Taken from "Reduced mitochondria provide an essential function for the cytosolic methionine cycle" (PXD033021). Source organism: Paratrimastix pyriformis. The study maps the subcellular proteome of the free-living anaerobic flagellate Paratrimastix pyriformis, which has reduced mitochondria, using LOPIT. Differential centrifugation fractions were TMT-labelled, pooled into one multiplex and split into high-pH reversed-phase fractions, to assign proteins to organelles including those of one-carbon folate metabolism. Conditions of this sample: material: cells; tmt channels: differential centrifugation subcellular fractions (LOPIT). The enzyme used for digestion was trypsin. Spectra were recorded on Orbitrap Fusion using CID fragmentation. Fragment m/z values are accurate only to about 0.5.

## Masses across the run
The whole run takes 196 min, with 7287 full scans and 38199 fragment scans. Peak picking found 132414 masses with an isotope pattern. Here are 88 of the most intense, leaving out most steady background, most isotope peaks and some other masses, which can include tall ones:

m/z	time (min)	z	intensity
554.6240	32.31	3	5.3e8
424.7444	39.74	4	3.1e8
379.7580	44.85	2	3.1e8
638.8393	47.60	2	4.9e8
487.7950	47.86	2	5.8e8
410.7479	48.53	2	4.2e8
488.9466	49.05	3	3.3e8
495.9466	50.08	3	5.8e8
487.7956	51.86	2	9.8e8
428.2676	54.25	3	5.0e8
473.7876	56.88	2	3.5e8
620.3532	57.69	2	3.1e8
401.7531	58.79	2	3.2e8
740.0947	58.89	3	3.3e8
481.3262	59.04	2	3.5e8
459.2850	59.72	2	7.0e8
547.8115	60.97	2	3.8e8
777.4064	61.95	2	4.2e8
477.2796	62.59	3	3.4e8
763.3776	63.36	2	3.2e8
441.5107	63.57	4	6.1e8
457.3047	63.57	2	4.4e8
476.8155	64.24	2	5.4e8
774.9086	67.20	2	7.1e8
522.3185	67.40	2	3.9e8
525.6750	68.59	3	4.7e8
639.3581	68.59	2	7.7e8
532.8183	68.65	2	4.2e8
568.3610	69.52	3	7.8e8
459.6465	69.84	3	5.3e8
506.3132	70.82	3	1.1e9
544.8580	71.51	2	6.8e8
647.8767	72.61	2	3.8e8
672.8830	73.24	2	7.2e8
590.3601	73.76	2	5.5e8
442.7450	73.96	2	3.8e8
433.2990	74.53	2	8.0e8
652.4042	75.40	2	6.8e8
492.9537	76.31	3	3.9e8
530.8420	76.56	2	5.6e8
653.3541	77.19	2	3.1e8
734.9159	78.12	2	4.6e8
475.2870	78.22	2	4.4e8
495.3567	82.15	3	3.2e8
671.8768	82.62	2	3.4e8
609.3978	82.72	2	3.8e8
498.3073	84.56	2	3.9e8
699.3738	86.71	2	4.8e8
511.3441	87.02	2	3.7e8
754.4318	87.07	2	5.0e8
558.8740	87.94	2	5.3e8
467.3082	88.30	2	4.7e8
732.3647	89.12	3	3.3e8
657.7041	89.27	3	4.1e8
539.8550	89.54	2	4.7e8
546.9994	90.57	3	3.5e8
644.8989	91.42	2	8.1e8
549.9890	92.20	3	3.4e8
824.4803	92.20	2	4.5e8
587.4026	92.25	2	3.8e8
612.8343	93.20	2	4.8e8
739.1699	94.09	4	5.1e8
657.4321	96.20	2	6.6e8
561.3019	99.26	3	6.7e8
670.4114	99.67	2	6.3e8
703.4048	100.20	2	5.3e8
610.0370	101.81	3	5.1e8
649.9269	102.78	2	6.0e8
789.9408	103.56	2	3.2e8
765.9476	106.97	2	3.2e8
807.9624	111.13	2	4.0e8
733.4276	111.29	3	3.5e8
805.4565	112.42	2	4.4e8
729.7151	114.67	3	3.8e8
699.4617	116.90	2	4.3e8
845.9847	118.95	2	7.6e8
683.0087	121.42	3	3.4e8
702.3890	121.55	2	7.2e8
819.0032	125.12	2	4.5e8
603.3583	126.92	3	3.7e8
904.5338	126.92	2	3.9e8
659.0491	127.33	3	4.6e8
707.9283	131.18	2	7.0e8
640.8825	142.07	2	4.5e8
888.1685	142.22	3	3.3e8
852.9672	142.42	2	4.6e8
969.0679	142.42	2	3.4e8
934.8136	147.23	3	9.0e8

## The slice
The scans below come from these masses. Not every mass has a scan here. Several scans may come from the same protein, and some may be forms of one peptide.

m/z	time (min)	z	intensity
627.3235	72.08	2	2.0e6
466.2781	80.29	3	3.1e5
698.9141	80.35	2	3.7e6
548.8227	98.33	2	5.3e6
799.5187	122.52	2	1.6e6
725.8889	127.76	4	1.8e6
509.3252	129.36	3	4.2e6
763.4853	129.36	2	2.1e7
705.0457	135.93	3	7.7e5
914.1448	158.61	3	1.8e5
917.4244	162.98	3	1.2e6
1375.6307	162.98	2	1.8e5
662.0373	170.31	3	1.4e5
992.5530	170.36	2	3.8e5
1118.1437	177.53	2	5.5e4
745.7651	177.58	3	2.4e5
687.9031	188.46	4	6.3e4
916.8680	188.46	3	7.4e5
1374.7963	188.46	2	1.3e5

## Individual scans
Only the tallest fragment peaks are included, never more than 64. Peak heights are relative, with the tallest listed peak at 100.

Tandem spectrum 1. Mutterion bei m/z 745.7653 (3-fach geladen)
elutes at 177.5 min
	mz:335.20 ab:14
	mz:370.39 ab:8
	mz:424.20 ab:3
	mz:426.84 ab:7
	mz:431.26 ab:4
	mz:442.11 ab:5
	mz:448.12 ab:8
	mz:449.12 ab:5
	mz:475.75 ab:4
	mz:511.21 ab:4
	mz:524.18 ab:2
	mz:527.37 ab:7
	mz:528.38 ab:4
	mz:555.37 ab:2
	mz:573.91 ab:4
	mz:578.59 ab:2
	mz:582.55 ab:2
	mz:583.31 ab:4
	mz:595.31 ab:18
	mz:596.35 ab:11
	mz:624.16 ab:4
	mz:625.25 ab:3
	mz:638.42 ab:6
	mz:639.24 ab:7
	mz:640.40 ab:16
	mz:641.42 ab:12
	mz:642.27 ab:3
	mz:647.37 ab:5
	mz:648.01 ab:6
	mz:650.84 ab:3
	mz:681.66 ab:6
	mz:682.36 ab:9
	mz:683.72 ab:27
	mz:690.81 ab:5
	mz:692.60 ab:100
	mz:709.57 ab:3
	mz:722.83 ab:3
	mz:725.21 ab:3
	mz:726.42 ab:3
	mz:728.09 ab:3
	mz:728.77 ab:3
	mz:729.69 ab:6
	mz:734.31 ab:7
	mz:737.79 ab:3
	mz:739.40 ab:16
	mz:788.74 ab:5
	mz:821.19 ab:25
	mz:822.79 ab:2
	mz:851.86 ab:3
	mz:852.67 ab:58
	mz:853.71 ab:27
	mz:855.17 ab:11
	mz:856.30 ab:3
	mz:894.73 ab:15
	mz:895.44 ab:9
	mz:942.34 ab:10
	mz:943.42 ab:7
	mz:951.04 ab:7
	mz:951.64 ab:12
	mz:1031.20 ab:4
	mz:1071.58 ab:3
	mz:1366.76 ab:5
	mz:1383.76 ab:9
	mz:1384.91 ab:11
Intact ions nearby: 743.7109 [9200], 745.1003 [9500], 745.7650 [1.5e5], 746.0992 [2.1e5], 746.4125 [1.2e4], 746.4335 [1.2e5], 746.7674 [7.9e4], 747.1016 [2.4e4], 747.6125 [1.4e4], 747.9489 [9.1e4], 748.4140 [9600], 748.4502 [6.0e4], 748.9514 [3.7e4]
Explained peaks:
y2	335.20
y3	448.12
y4	595.31
y7	942.34
y8	1071.58
y11	1383.76
y11++	692.60
y14++	855.17
b3	527.37
b4	640.40
b5	739.40
b6	852.67
b10++	647.37
b13++	821.19
b14++	894.73
b15++	951.04
b16++	1031.20
y3-NH3	431.26
b11-H2O++ or b11-NH3++	682.36
y11-H2O++ or y11-NH3++	683.72
b6 13C	853.71
y7 13C	943.42
Call: (tmt)-IALIVLPNTESLFFIC(cam)R
Est. probability: 0.99
Close rivals: -

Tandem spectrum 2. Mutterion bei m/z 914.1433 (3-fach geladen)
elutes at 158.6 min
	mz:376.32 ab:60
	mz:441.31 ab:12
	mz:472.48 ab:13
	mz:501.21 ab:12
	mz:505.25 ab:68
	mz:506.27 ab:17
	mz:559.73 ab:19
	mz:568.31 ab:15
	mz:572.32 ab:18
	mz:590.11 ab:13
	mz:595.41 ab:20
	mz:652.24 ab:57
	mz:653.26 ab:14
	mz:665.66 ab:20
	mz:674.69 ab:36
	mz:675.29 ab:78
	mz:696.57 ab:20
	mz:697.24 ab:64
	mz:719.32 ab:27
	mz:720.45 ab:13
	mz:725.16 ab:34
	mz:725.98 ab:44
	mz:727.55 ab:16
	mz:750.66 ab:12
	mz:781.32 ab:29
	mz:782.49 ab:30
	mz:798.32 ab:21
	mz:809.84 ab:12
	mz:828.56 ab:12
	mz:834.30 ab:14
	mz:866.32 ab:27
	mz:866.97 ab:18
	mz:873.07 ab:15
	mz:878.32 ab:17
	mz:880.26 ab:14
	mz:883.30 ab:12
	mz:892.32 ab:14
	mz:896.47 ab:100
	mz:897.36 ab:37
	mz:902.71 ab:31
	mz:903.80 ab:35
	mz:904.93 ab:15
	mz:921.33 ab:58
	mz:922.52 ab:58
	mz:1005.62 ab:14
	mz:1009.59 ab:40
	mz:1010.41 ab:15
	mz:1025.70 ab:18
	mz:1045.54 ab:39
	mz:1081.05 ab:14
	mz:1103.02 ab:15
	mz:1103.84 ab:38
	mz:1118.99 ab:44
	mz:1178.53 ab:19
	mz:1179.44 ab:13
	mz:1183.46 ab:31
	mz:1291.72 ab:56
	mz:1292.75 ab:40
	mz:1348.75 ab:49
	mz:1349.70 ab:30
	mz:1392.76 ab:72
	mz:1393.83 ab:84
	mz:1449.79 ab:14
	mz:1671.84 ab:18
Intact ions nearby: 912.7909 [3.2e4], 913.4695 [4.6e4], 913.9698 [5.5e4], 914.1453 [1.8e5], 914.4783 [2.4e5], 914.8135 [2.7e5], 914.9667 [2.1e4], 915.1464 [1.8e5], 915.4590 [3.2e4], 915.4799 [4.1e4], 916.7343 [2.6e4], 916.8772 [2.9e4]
Explained peaks:
y1	376.32
y2	505.25
y3	652.24
y4	781.32
y5	896.47
y6	1009.59
y9	1348.75
y10	1449.79
y10++	725.16
b3	501.21
b4	572.32
b5	719.32
b9	1178.53
b10	1291.72
b11	1392.76
b11++	697.24
b13++	809.84
b14++	866.32
b18++	1118.99
b19++	1183.46
y2 13C	506.27
y3 13C	653.26
b5 13C	720.45
y5 13C	897.36
y6 13C	1010.41
b9 13C	1179.44
b10 13C	1292.75
y9 13C	1349.70
Call: (tmt)-GTLAFN(deam)SPC(cam)ITPELLDEFEK(tmt)
Est. probability: 0.95
Close rivals: -

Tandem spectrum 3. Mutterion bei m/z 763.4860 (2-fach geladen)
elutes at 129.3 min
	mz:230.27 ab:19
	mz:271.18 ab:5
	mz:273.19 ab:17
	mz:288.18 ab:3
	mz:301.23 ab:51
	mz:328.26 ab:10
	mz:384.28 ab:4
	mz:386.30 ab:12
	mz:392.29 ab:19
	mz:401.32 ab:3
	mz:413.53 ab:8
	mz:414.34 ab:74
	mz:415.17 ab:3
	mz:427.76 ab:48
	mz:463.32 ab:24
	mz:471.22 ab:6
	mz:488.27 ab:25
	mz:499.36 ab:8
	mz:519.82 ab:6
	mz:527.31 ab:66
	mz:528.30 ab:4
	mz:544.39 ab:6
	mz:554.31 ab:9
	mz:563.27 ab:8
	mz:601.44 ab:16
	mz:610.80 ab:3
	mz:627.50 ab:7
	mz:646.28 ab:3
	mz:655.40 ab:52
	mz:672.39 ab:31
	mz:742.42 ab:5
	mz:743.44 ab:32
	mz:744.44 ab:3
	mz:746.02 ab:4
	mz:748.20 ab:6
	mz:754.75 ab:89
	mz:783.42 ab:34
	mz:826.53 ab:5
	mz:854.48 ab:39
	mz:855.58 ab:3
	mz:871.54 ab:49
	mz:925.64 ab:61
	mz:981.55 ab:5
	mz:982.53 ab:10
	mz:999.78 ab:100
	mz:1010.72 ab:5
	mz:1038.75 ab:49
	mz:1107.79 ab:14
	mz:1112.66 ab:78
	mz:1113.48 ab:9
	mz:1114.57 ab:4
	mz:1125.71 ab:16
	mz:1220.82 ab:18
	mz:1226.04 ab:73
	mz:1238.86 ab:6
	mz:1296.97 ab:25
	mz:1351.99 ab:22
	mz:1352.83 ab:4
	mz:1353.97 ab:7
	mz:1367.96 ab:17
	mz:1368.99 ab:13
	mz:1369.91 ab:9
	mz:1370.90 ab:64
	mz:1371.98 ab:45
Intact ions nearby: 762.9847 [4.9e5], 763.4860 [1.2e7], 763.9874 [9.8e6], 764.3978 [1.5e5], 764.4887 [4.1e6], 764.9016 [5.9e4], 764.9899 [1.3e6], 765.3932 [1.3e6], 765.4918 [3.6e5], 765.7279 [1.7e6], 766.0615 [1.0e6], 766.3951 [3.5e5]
Explained peaks:
y2	288.18
y3	401.32
y4	488.27
y5	601.44
y6	672.39
y7	743.44
y8	871.54
y9	999.78
y10	1112.66
y11	1226.04
b1	301.23
b2	414.34
b3	527.31
b4	655.40
b5	783.42
b6	854.48
b7	925.64
b8	1038.75
b9	1125.71
b10	1238.86
b11	1351.99
y2-NH3	271.18
y3-NH3	384.28
y4-NH3	471.22
y9-H2O	981.55
y9-NH3	982.53
b9-H2O	1107.79
b10-H2O	1220.82
a1	273.19
a2	386.30
a3	499.36
a4	627.50
a6	826.53
a8	1010.72
parent-H2O++	754.75
b2 13C	415.17
b3 13C	528.30
y7 13C	744.44
b6 13C	855.58
y10 13C	1113.48
b11 13C	1352.83
Call: (tmt)-ALLQQAAISLIR
Est. probability: 0.99
Close rivals: -

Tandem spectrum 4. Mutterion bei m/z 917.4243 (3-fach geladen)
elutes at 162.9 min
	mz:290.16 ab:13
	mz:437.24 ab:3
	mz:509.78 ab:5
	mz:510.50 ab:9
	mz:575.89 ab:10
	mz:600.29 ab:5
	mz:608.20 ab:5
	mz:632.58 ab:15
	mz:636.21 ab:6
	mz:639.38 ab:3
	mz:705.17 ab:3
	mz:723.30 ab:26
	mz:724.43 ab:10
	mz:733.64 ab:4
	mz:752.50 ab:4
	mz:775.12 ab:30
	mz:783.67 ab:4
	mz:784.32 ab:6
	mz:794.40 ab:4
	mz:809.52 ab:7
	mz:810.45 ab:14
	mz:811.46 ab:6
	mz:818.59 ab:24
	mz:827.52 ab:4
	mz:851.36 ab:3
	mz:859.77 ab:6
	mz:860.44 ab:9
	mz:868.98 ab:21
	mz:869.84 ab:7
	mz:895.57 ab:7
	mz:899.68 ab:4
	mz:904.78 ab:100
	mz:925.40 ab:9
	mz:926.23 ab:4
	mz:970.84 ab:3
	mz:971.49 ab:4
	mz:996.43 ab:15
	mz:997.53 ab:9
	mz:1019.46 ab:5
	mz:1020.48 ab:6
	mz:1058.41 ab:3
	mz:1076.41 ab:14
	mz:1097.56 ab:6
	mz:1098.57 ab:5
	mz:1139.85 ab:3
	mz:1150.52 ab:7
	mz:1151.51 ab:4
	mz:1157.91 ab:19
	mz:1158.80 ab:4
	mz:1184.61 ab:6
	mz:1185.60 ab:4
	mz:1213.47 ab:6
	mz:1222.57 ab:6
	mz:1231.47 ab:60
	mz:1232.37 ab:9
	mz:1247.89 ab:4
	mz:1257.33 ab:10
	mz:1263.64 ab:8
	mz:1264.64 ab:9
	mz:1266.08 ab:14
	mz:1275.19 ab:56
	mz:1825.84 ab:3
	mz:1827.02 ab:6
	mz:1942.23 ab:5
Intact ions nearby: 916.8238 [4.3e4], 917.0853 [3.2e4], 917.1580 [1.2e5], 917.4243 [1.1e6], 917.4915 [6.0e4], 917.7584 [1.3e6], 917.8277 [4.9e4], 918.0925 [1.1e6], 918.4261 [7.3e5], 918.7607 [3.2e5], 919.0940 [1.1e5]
Explained peaks:
y3	290.16
y4	437.24
y5	600.29
y7	810.45
y8	925.40
y9	996.43
y10	1097.56
y11	1184.61
b3	608.20
b4	723.30
b7	1019.46
b7++	510.50
b8	1150.52
b8++	575.89
b9	1263.64
b9++	632.58
b12++	784.32
b13++	827.52
b15	1825.84
b16++	970.84
b18++	1076.41
b19++	1157.91
b20++	1231.47
b12-H2O++	775.12
b13-H2O++	818.59
b14-H2O++	868.98
b15-H2O++	904.78
b4 13C	724.43
y7 13C	811.46
y8 13C	926.23
y9 13C	997.53
y10 13C	1098.57
b8 13C	1151.51
y11 13C	1185.60
Call: (tmt)-FC(cam)ADPQAMIDSTSTADPIYFSPS
Est. probability: 0.90
Close rivals: -

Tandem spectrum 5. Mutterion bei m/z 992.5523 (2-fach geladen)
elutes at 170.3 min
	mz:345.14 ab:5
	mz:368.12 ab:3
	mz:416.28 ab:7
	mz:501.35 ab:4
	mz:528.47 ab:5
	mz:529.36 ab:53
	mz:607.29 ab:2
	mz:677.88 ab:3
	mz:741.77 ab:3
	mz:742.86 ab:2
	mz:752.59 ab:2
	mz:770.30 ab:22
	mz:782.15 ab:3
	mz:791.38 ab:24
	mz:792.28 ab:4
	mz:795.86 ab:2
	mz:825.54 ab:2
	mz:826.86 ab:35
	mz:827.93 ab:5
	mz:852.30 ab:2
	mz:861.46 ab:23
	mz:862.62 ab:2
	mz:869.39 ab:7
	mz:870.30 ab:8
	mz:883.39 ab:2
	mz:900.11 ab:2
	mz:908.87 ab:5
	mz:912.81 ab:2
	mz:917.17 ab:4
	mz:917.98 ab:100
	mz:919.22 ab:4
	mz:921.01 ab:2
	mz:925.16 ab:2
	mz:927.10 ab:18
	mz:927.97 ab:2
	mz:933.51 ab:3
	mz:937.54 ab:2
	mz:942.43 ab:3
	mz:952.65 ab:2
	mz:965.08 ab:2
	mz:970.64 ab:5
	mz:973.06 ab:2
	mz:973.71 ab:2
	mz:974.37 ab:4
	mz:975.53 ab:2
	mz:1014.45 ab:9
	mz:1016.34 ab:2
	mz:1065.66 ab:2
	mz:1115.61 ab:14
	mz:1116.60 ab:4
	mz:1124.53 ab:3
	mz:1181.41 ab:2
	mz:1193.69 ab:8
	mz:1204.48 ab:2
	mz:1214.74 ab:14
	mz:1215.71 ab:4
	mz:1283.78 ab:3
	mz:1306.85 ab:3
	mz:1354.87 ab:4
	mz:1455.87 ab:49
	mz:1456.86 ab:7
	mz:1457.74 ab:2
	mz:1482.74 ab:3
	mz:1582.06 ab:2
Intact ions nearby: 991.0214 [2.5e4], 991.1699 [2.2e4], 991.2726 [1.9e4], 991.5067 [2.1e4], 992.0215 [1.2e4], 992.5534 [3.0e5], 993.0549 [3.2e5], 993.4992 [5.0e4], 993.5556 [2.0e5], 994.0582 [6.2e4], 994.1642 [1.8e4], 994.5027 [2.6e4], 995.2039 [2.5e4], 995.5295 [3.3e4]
Explained peaks:
y10	970.64
y12	1214.74
y15	1455.87
b1	345.14
b2	416.28
b3	529.36
b6	770.30
b8	1014.45
b9	1115.61
b12	1354.87
b13	1482.74
y10-H2O	952.65
a3	501.35
b9 13C	1116.60
y12 13C	1215.71
y15 13C	1456.86
Call: (tmt)-DALPGSPFTPAAQVASIL
Est. probability: 0.99
Close rivals: -

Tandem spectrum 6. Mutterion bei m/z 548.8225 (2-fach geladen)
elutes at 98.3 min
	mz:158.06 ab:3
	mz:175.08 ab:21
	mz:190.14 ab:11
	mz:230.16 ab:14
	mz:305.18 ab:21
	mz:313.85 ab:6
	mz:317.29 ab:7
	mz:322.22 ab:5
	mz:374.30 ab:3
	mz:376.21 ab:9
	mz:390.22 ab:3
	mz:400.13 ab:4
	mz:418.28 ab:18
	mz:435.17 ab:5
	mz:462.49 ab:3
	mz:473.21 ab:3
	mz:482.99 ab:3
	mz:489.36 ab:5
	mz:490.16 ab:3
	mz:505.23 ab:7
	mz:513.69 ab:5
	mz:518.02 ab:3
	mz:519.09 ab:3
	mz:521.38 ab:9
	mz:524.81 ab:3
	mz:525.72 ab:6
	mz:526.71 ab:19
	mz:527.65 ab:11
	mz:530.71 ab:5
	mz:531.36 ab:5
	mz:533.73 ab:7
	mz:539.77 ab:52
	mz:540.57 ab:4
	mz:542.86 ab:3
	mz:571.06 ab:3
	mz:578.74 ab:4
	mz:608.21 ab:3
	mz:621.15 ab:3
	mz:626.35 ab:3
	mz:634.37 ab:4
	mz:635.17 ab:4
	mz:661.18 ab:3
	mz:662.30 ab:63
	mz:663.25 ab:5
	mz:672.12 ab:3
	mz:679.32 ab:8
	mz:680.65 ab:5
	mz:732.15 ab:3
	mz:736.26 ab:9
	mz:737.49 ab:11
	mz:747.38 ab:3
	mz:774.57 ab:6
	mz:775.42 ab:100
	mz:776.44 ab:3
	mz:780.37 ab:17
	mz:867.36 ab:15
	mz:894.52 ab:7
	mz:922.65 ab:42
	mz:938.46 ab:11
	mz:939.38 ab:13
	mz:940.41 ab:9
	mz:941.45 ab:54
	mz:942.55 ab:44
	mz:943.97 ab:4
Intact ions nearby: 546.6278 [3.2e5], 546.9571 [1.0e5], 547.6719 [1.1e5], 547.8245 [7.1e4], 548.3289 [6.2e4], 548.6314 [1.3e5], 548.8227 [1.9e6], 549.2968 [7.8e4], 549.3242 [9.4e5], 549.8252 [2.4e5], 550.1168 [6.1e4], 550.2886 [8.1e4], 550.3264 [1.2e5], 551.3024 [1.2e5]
Explained peaks:
y1	175.08
y2	322.22
y3	435.17
y5	679.32
y6	780.37
b1	317.29
b2	418.28
b4	662.30
b5	775.42
b6	922.65
y1-NH3	158.06
y2-NH3	305.18
b2-H2O	400.13
a2	390.22
a3	521.38
a4	634.37
a6	894.52
parent-H2O++	539.77
b4 13C	663.25
b5 13C	776.44
Call: (tmt)-STMLLFR
Est. probability: 0.95
Close rivals: -

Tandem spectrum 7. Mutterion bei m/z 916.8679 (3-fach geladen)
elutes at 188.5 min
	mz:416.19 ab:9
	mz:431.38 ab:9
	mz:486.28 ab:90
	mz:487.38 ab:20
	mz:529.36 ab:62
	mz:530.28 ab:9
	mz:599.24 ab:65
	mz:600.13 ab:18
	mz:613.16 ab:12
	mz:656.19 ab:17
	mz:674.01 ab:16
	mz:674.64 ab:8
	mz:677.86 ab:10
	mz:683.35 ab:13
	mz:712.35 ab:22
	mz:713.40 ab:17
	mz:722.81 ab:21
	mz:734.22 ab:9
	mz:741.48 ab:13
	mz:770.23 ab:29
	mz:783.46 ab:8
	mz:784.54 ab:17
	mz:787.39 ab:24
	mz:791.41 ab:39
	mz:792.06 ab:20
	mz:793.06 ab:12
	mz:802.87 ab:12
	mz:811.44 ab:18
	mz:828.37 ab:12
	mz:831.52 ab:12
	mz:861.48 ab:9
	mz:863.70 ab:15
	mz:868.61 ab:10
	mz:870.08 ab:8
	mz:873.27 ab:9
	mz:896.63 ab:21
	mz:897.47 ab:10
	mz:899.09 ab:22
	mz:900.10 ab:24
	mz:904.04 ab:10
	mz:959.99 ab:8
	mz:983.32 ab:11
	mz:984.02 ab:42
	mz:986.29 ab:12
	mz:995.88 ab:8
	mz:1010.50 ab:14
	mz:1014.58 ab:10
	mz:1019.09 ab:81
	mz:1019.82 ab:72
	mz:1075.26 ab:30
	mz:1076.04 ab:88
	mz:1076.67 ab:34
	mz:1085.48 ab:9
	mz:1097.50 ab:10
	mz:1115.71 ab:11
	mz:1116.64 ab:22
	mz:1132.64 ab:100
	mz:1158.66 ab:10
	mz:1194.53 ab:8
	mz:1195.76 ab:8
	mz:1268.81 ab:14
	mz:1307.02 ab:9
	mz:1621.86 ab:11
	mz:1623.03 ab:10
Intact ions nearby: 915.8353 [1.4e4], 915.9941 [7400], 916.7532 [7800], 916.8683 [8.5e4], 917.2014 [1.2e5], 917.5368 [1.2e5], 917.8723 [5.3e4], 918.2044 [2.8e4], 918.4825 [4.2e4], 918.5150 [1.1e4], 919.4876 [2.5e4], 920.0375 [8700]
Relative to scan 5, this peptide measures about 764.49 Da heavier. Shared peaks include scan 5's b2, b3, b6, b8 and b9.
Explained peaks:
y4	486.28
y5	599.24
y6	712.35
y7	783.46
y8	896.63
b2	416.19
b3	529.36
b5	683.35
b6	770.23
b8	1014.58
b9	1115.71
b12++	677.86
b14++	791.41
b18++	984.02
b19++	1019.09
b20++	1076.04
b21++	1132.64
b9-H2O	1097.50
b10-H2O	1194.53
b16-H2O++	861.48
y4 13C	487.38
b3 13C	530.28
y5 13C	600.13
y8 13C	897.47
Call: (tmt)-DALPGSPFTPAAQVASILALLPLTR
Est. probability: 0.90
Close rivals: -

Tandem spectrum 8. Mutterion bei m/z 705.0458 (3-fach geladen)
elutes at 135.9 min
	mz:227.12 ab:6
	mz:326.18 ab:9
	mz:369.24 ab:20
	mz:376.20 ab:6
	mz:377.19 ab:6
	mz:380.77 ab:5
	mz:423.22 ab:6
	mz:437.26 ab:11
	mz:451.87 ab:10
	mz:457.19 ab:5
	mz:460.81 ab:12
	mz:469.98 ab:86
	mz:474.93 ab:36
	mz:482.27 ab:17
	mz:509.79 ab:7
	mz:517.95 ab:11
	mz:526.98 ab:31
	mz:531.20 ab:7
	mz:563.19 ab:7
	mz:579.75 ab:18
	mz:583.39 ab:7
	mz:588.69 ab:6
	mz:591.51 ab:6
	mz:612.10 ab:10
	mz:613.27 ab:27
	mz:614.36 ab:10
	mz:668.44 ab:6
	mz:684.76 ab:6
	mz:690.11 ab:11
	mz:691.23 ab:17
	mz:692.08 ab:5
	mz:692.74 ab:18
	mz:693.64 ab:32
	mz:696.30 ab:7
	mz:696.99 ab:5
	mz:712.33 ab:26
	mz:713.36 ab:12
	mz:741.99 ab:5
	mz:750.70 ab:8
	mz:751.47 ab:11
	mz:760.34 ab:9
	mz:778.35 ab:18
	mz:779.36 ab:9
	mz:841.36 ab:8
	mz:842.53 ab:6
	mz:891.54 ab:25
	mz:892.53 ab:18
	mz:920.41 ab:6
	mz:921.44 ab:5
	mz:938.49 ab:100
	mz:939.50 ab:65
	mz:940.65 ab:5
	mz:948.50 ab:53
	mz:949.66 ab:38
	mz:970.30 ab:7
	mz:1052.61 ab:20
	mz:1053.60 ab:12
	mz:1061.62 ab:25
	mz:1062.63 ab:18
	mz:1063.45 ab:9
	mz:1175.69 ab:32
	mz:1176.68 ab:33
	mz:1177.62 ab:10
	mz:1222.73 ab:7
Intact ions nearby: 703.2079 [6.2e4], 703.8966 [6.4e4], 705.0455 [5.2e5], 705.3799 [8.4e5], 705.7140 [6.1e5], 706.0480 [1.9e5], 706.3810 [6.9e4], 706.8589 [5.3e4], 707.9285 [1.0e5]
Explained peaks:
y3	369.24
y4	482.27
y5	613.27
y6	712.33
y7	841.36
y8	938.49
y8++	469.98
y9	1052.61
y9++	526.98
y10++	583.39
y11	1222.73
y11++	612.10
y12++	668.44
b1	377.19
b2	563.19
b3	691.23
b4	778.35
b5	891.54
b6	948.50
b7	1061.62
b8	1175.69
b15++	970.30
y8-H2O++	460.81
b4-H2O	760.34
b11-H2O++	741.99
y13+++ or b6++	474.93
y14+++ or y9-H2O++	517.95
y5 13C	614.36
b3 13C	692.08
y6 13C	713.36
b4 13C	779.36
b5 13C	892.53
y8 13C	939.50
b6 13C	949.66
y9 13C	1053.60
b7 13C	1062.63
Call: (tmt)-FWQSLGLNPEVMIGHR
Est. probability: 0.99
Close rivals: -

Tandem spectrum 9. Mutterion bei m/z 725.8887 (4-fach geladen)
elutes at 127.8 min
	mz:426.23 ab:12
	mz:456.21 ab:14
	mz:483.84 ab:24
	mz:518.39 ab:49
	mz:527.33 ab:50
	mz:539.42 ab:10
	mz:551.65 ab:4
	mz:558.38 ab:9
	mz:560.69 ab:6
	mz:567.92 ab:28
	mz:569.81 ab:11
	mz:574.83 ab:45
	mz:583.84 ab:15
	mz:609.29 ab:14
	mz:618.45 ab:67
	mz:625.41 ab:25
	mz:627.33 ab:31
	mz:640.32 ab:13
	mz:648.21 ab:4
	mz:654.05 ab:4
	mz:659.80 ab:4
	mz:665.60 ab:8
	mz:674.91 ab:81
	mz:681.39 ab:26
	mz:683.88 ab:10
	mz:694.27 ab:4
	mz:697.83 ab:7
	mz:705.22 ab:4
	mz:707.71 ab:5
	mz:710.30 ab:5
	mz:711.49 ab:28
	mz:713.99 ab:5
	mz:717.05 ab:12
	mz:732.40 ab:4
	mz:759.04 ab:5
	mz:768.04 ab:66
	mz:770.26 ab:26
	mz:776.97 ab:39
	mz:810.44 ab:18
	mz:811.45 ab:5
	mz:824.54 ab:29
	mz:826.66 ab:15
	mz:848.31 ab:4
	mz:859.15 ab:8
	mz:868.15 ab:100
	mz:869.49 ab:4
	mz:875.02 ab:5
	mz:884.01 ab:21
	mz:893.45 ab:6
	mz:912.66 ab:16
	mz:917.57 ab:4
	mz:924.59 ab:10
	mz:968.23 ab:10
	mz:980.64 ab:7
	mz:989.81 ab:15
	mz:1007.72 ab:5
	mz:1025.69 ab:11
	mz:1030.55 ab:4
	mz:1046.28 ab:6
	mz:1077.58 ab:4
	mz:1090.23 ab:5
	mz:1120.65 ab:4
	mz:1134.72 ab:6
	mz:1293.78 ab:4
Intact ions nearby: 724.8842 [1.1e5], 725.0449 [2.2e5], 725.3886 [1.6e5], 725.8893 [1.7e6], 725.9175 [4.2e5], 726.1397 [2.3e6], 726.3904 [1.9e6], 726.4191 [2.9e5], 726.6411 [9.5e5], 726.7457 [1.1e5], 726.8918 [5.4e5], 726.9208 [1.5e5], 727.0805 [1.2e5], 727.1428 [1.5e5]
Explained peaks:
y4	456.21
y5	527.33
y6	640.32
y7	711.49
y8	810.44
y11	1077.58
y11++	539.42
y12	1134.72
y12++	567.92
y13++	625.41
y14++	674.91
y15++	732.40
y16++	768.04
y17++	824.54
y18++	868.15
y19++	924.59
y20++	968.23
y21++	1025.69
y22++	1090.23
b3	609.29
b5++	426.23
b6++	483.84
b8++	583.84
b9++	627.33
b10++	683.88
b12++	776.97
b13++	826.66
b14++	884.01
b15++	912.66
b17++	989.81
y8 13C	811.45
Call: (tmt)-ELHLEDSISLADVDGPGLVALAGHSR
Est. probability: 0.99
Close rivals: -

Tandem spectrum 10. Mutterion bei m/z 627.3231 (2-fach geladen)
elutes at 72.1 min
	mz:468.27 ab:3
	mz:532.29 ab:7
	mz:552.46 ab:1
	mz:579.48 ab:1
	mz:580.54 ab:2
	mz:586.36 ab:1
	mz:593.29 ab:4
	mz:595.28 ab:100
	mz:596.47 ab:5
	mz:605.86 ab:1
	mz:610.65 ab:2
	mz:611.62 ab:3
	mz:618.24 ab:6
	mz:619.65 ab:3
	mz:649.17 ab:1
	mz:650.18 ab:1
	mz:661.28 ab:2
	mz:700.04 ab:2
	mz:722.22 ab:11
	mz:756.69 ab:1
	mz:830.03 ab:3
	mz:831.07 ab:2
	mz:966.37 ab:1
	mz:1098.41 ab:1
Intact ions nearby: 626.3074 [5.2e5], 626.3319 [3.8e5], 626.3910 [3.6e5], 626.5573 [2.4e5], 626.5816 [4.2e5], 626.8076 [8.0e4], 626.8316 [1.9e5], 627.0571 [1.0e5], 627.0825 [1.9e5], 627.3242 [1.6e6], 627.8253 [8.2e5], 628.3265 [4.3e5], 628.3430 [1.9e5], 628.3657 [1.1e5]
Explained peaks:
y4	532.29
b3	593.29
b4	722.22
b6	966.37
parent-H2O++	618.24
Call: (tmt)-SFEEPM(ox)IR
Est. probability: 0.90
Close rivals: -

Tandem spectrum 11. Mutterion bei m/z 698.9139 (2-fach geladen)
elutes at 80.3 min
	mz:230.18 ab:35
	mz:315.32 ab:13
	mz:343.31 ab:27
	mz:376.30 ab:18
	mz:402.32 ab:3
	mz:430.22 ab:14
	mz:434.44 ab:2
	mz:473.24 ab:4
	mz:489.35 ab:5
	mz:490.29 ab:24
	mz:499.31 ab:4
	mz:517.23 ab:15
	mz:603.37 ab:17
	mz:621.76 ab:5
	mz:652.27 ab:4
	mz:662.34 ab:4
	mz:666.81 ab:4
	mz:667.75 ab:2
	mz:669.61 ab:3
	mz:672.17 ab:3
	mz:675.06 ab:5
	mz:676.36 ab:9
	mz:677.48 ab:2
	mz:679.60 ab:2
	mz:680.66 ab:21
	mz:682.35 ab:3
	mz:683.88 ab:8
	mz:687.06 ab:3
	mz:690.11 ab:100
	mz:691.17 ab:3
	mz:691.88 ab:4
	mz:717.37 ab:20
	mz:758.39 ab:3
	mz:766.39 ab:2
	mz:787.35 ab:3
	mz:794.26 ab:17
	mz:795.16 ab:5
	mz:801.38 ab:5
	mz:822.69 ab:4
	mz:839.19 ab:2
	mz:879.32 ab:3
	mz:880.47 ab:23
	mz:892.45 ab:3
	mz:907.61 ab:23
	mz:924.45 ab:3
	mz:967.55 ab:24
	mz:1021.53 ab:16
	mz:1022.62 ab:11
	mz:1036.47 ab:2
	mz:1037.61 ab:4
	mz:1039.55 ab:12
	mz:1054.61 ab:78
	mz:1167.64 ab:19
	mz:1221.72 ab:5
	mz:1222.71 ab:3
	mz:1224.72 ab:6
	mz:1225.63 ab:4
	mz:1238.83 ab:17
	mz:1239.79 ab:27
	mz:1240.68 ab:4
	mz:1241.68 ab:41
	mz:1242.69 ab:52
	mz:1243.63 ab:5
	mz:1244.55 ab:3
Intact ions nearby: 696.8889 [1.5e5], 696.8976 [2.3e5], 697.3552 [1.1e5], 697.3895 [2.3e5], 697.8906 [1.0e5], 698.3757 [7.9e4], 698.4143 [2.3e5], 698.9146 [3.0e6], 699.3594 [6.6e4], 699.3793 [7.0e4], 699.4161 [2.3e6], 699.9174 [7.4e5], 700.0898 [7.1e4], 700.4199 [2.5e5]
Explained peaks:
y1	376.30
y2	490.29
y3	603.37
y4	717.37
y5	880.47
y6	967.55
y7	1054.61
b1	343.31
b2	430.22
b3	517.23
b5	794.26
b6	907.61
b7	1021.53
y2-NH3	473.24
y7-H2O	1036.47
y7-NH3	1037.61
b3-H2O	499.31
b4-H2O	662.34
a1	315.32
a2	402.32
a3	489.35
a5	766.39
parent-H2O++	690.11
b5 13C	795.16
b7 13C	1022.62
Call: (tmt)-LSSYNLNK(tmt)
Est. probability: 0.99
Close rivals: -

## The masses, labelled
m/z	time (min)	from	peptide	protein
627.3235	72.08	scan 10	(tmt)-SFEEPM(ox)IR	Narbonolide/10-deoxymethynolide synthase PikA1 (A0ABQ8U9J5)
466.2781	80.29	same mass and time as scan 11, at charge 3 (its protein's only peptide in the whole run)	(tmt)-LSSYNLNK(tmt)	Uncharacterized protein (A0ABQ8UGH5) (rests on one peptide)
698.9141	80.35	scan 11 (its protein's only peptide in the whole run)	(tmt)-LSSYNLNK(tmt)	Uncharacterized protein (A0ABQ8UGH5) (rests on one peptide)
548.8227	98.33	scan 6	(tmt)-STMLLFR	Narbonolide/10-deoxymethynolide synthase PikA1 (A0ABQ8U9J5)
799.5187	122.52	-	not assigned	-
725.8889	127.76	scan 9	(tmt)-ELHLEDSISLADVDGPGLVALAGHSR	Narbonolide/10-deoxymethynolide synthase PikA1 (A0ABQ8U9J5)
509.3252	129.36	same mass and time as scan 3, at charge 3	(tmt)-ALLQQAAISLIR	Narbonolide/10-deoxymethynolide synthase PikA1 (A0ABQ8U9J5)
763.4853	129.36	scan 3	(tmt)-ALLQQAAISLIR	Narbonolide/10-deoxymethynolide synthase PikA1 (A0ABQ8U9J5)
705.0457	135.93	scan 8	(tmt)-FWQSLGLNPEVMIGHR	Narbonolide/10-deoxymethynolide synthase PikA1 (A0ABQ8U9J5)
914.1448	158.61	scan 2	(tmt)-GTLAFN(deam)SPC(cam)ITPELLDEFEK(tmt)	Narbonolide/10-deoxymethynolide synthase PikA1 (A0ABQ8U9J5)
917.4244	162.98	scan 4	(tmt)-FC(cam)ADPQAMIDSTSTADPIYFSPS	Narbonolide/10-deoxymethynolide synthase PikA1 (A0ABQ8U9J5)
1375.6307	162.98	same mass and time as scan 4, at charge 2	(tmt)-FC(cam)ADPQAMIDSTSTADPIYFSPS	Narbonolide/10-deoxymethynolide synthase PikA1 (A0ABQ8U9J5)
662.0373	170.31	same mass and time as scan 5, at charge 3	(tmt)-DALPGSPFTPAAQVASIL	Narbonolide/10-deoxymethynolide synthase PikA1 (A0ABQ8U9J5)
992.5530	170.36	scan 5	(tmt)-DALPGSPFTPAAQVASIL	Narbonolide/10-deoxymethynolide synthase PikA1 (A0ABQ8U9J5)
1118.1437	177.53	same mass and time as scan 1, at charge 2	(tmt)-IALIVLPNTESLFFIC(cam)R	Narbonolide/10-deoxymethynolide synthase PikA1 (A0ABQ8U9J5)
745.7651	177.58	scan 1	(tmt)-IALIVLPNTESLFFIC(cam)R	Narbonolide/10-deoxymethynolide synthase PikA1 (A0ABQ8U9J5)
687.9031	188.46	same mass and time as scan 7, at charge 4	(tmt)-DALPGSPFTPAAQVASILALLPLTR	Narbonolide/10-deoxymethynolide synthase PikA1 (A0ABQ8U9J5)
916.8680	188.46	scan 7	(tmt)-DALPGSPFTPAAQVASILALLPLTR	Narbonolide/10-deoxymethynolide synthase PikA1 (A0ABQ8U9J5)
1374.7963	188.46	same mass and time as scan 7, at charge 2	(tmt)-DALPGSPFTPAAQVASILALLPLTR	Narbonolide/10-deoxymethynolide synthase PikA1 (A0ABQ8U9J5)

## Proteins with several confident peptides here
- Scans 1, 2, 3, 4, 5, 6, 7, 8, 9 and 10: 10 peptides of Narbonolide/10-deoxymethynolide synthase PikA1 (PAPYR_8948, A0ABQ8U9J5). These scans cover residues 103-114, 161-185, 255-286, 391-413, 511-526, 579-604 and 622-641 of its 17079 residues.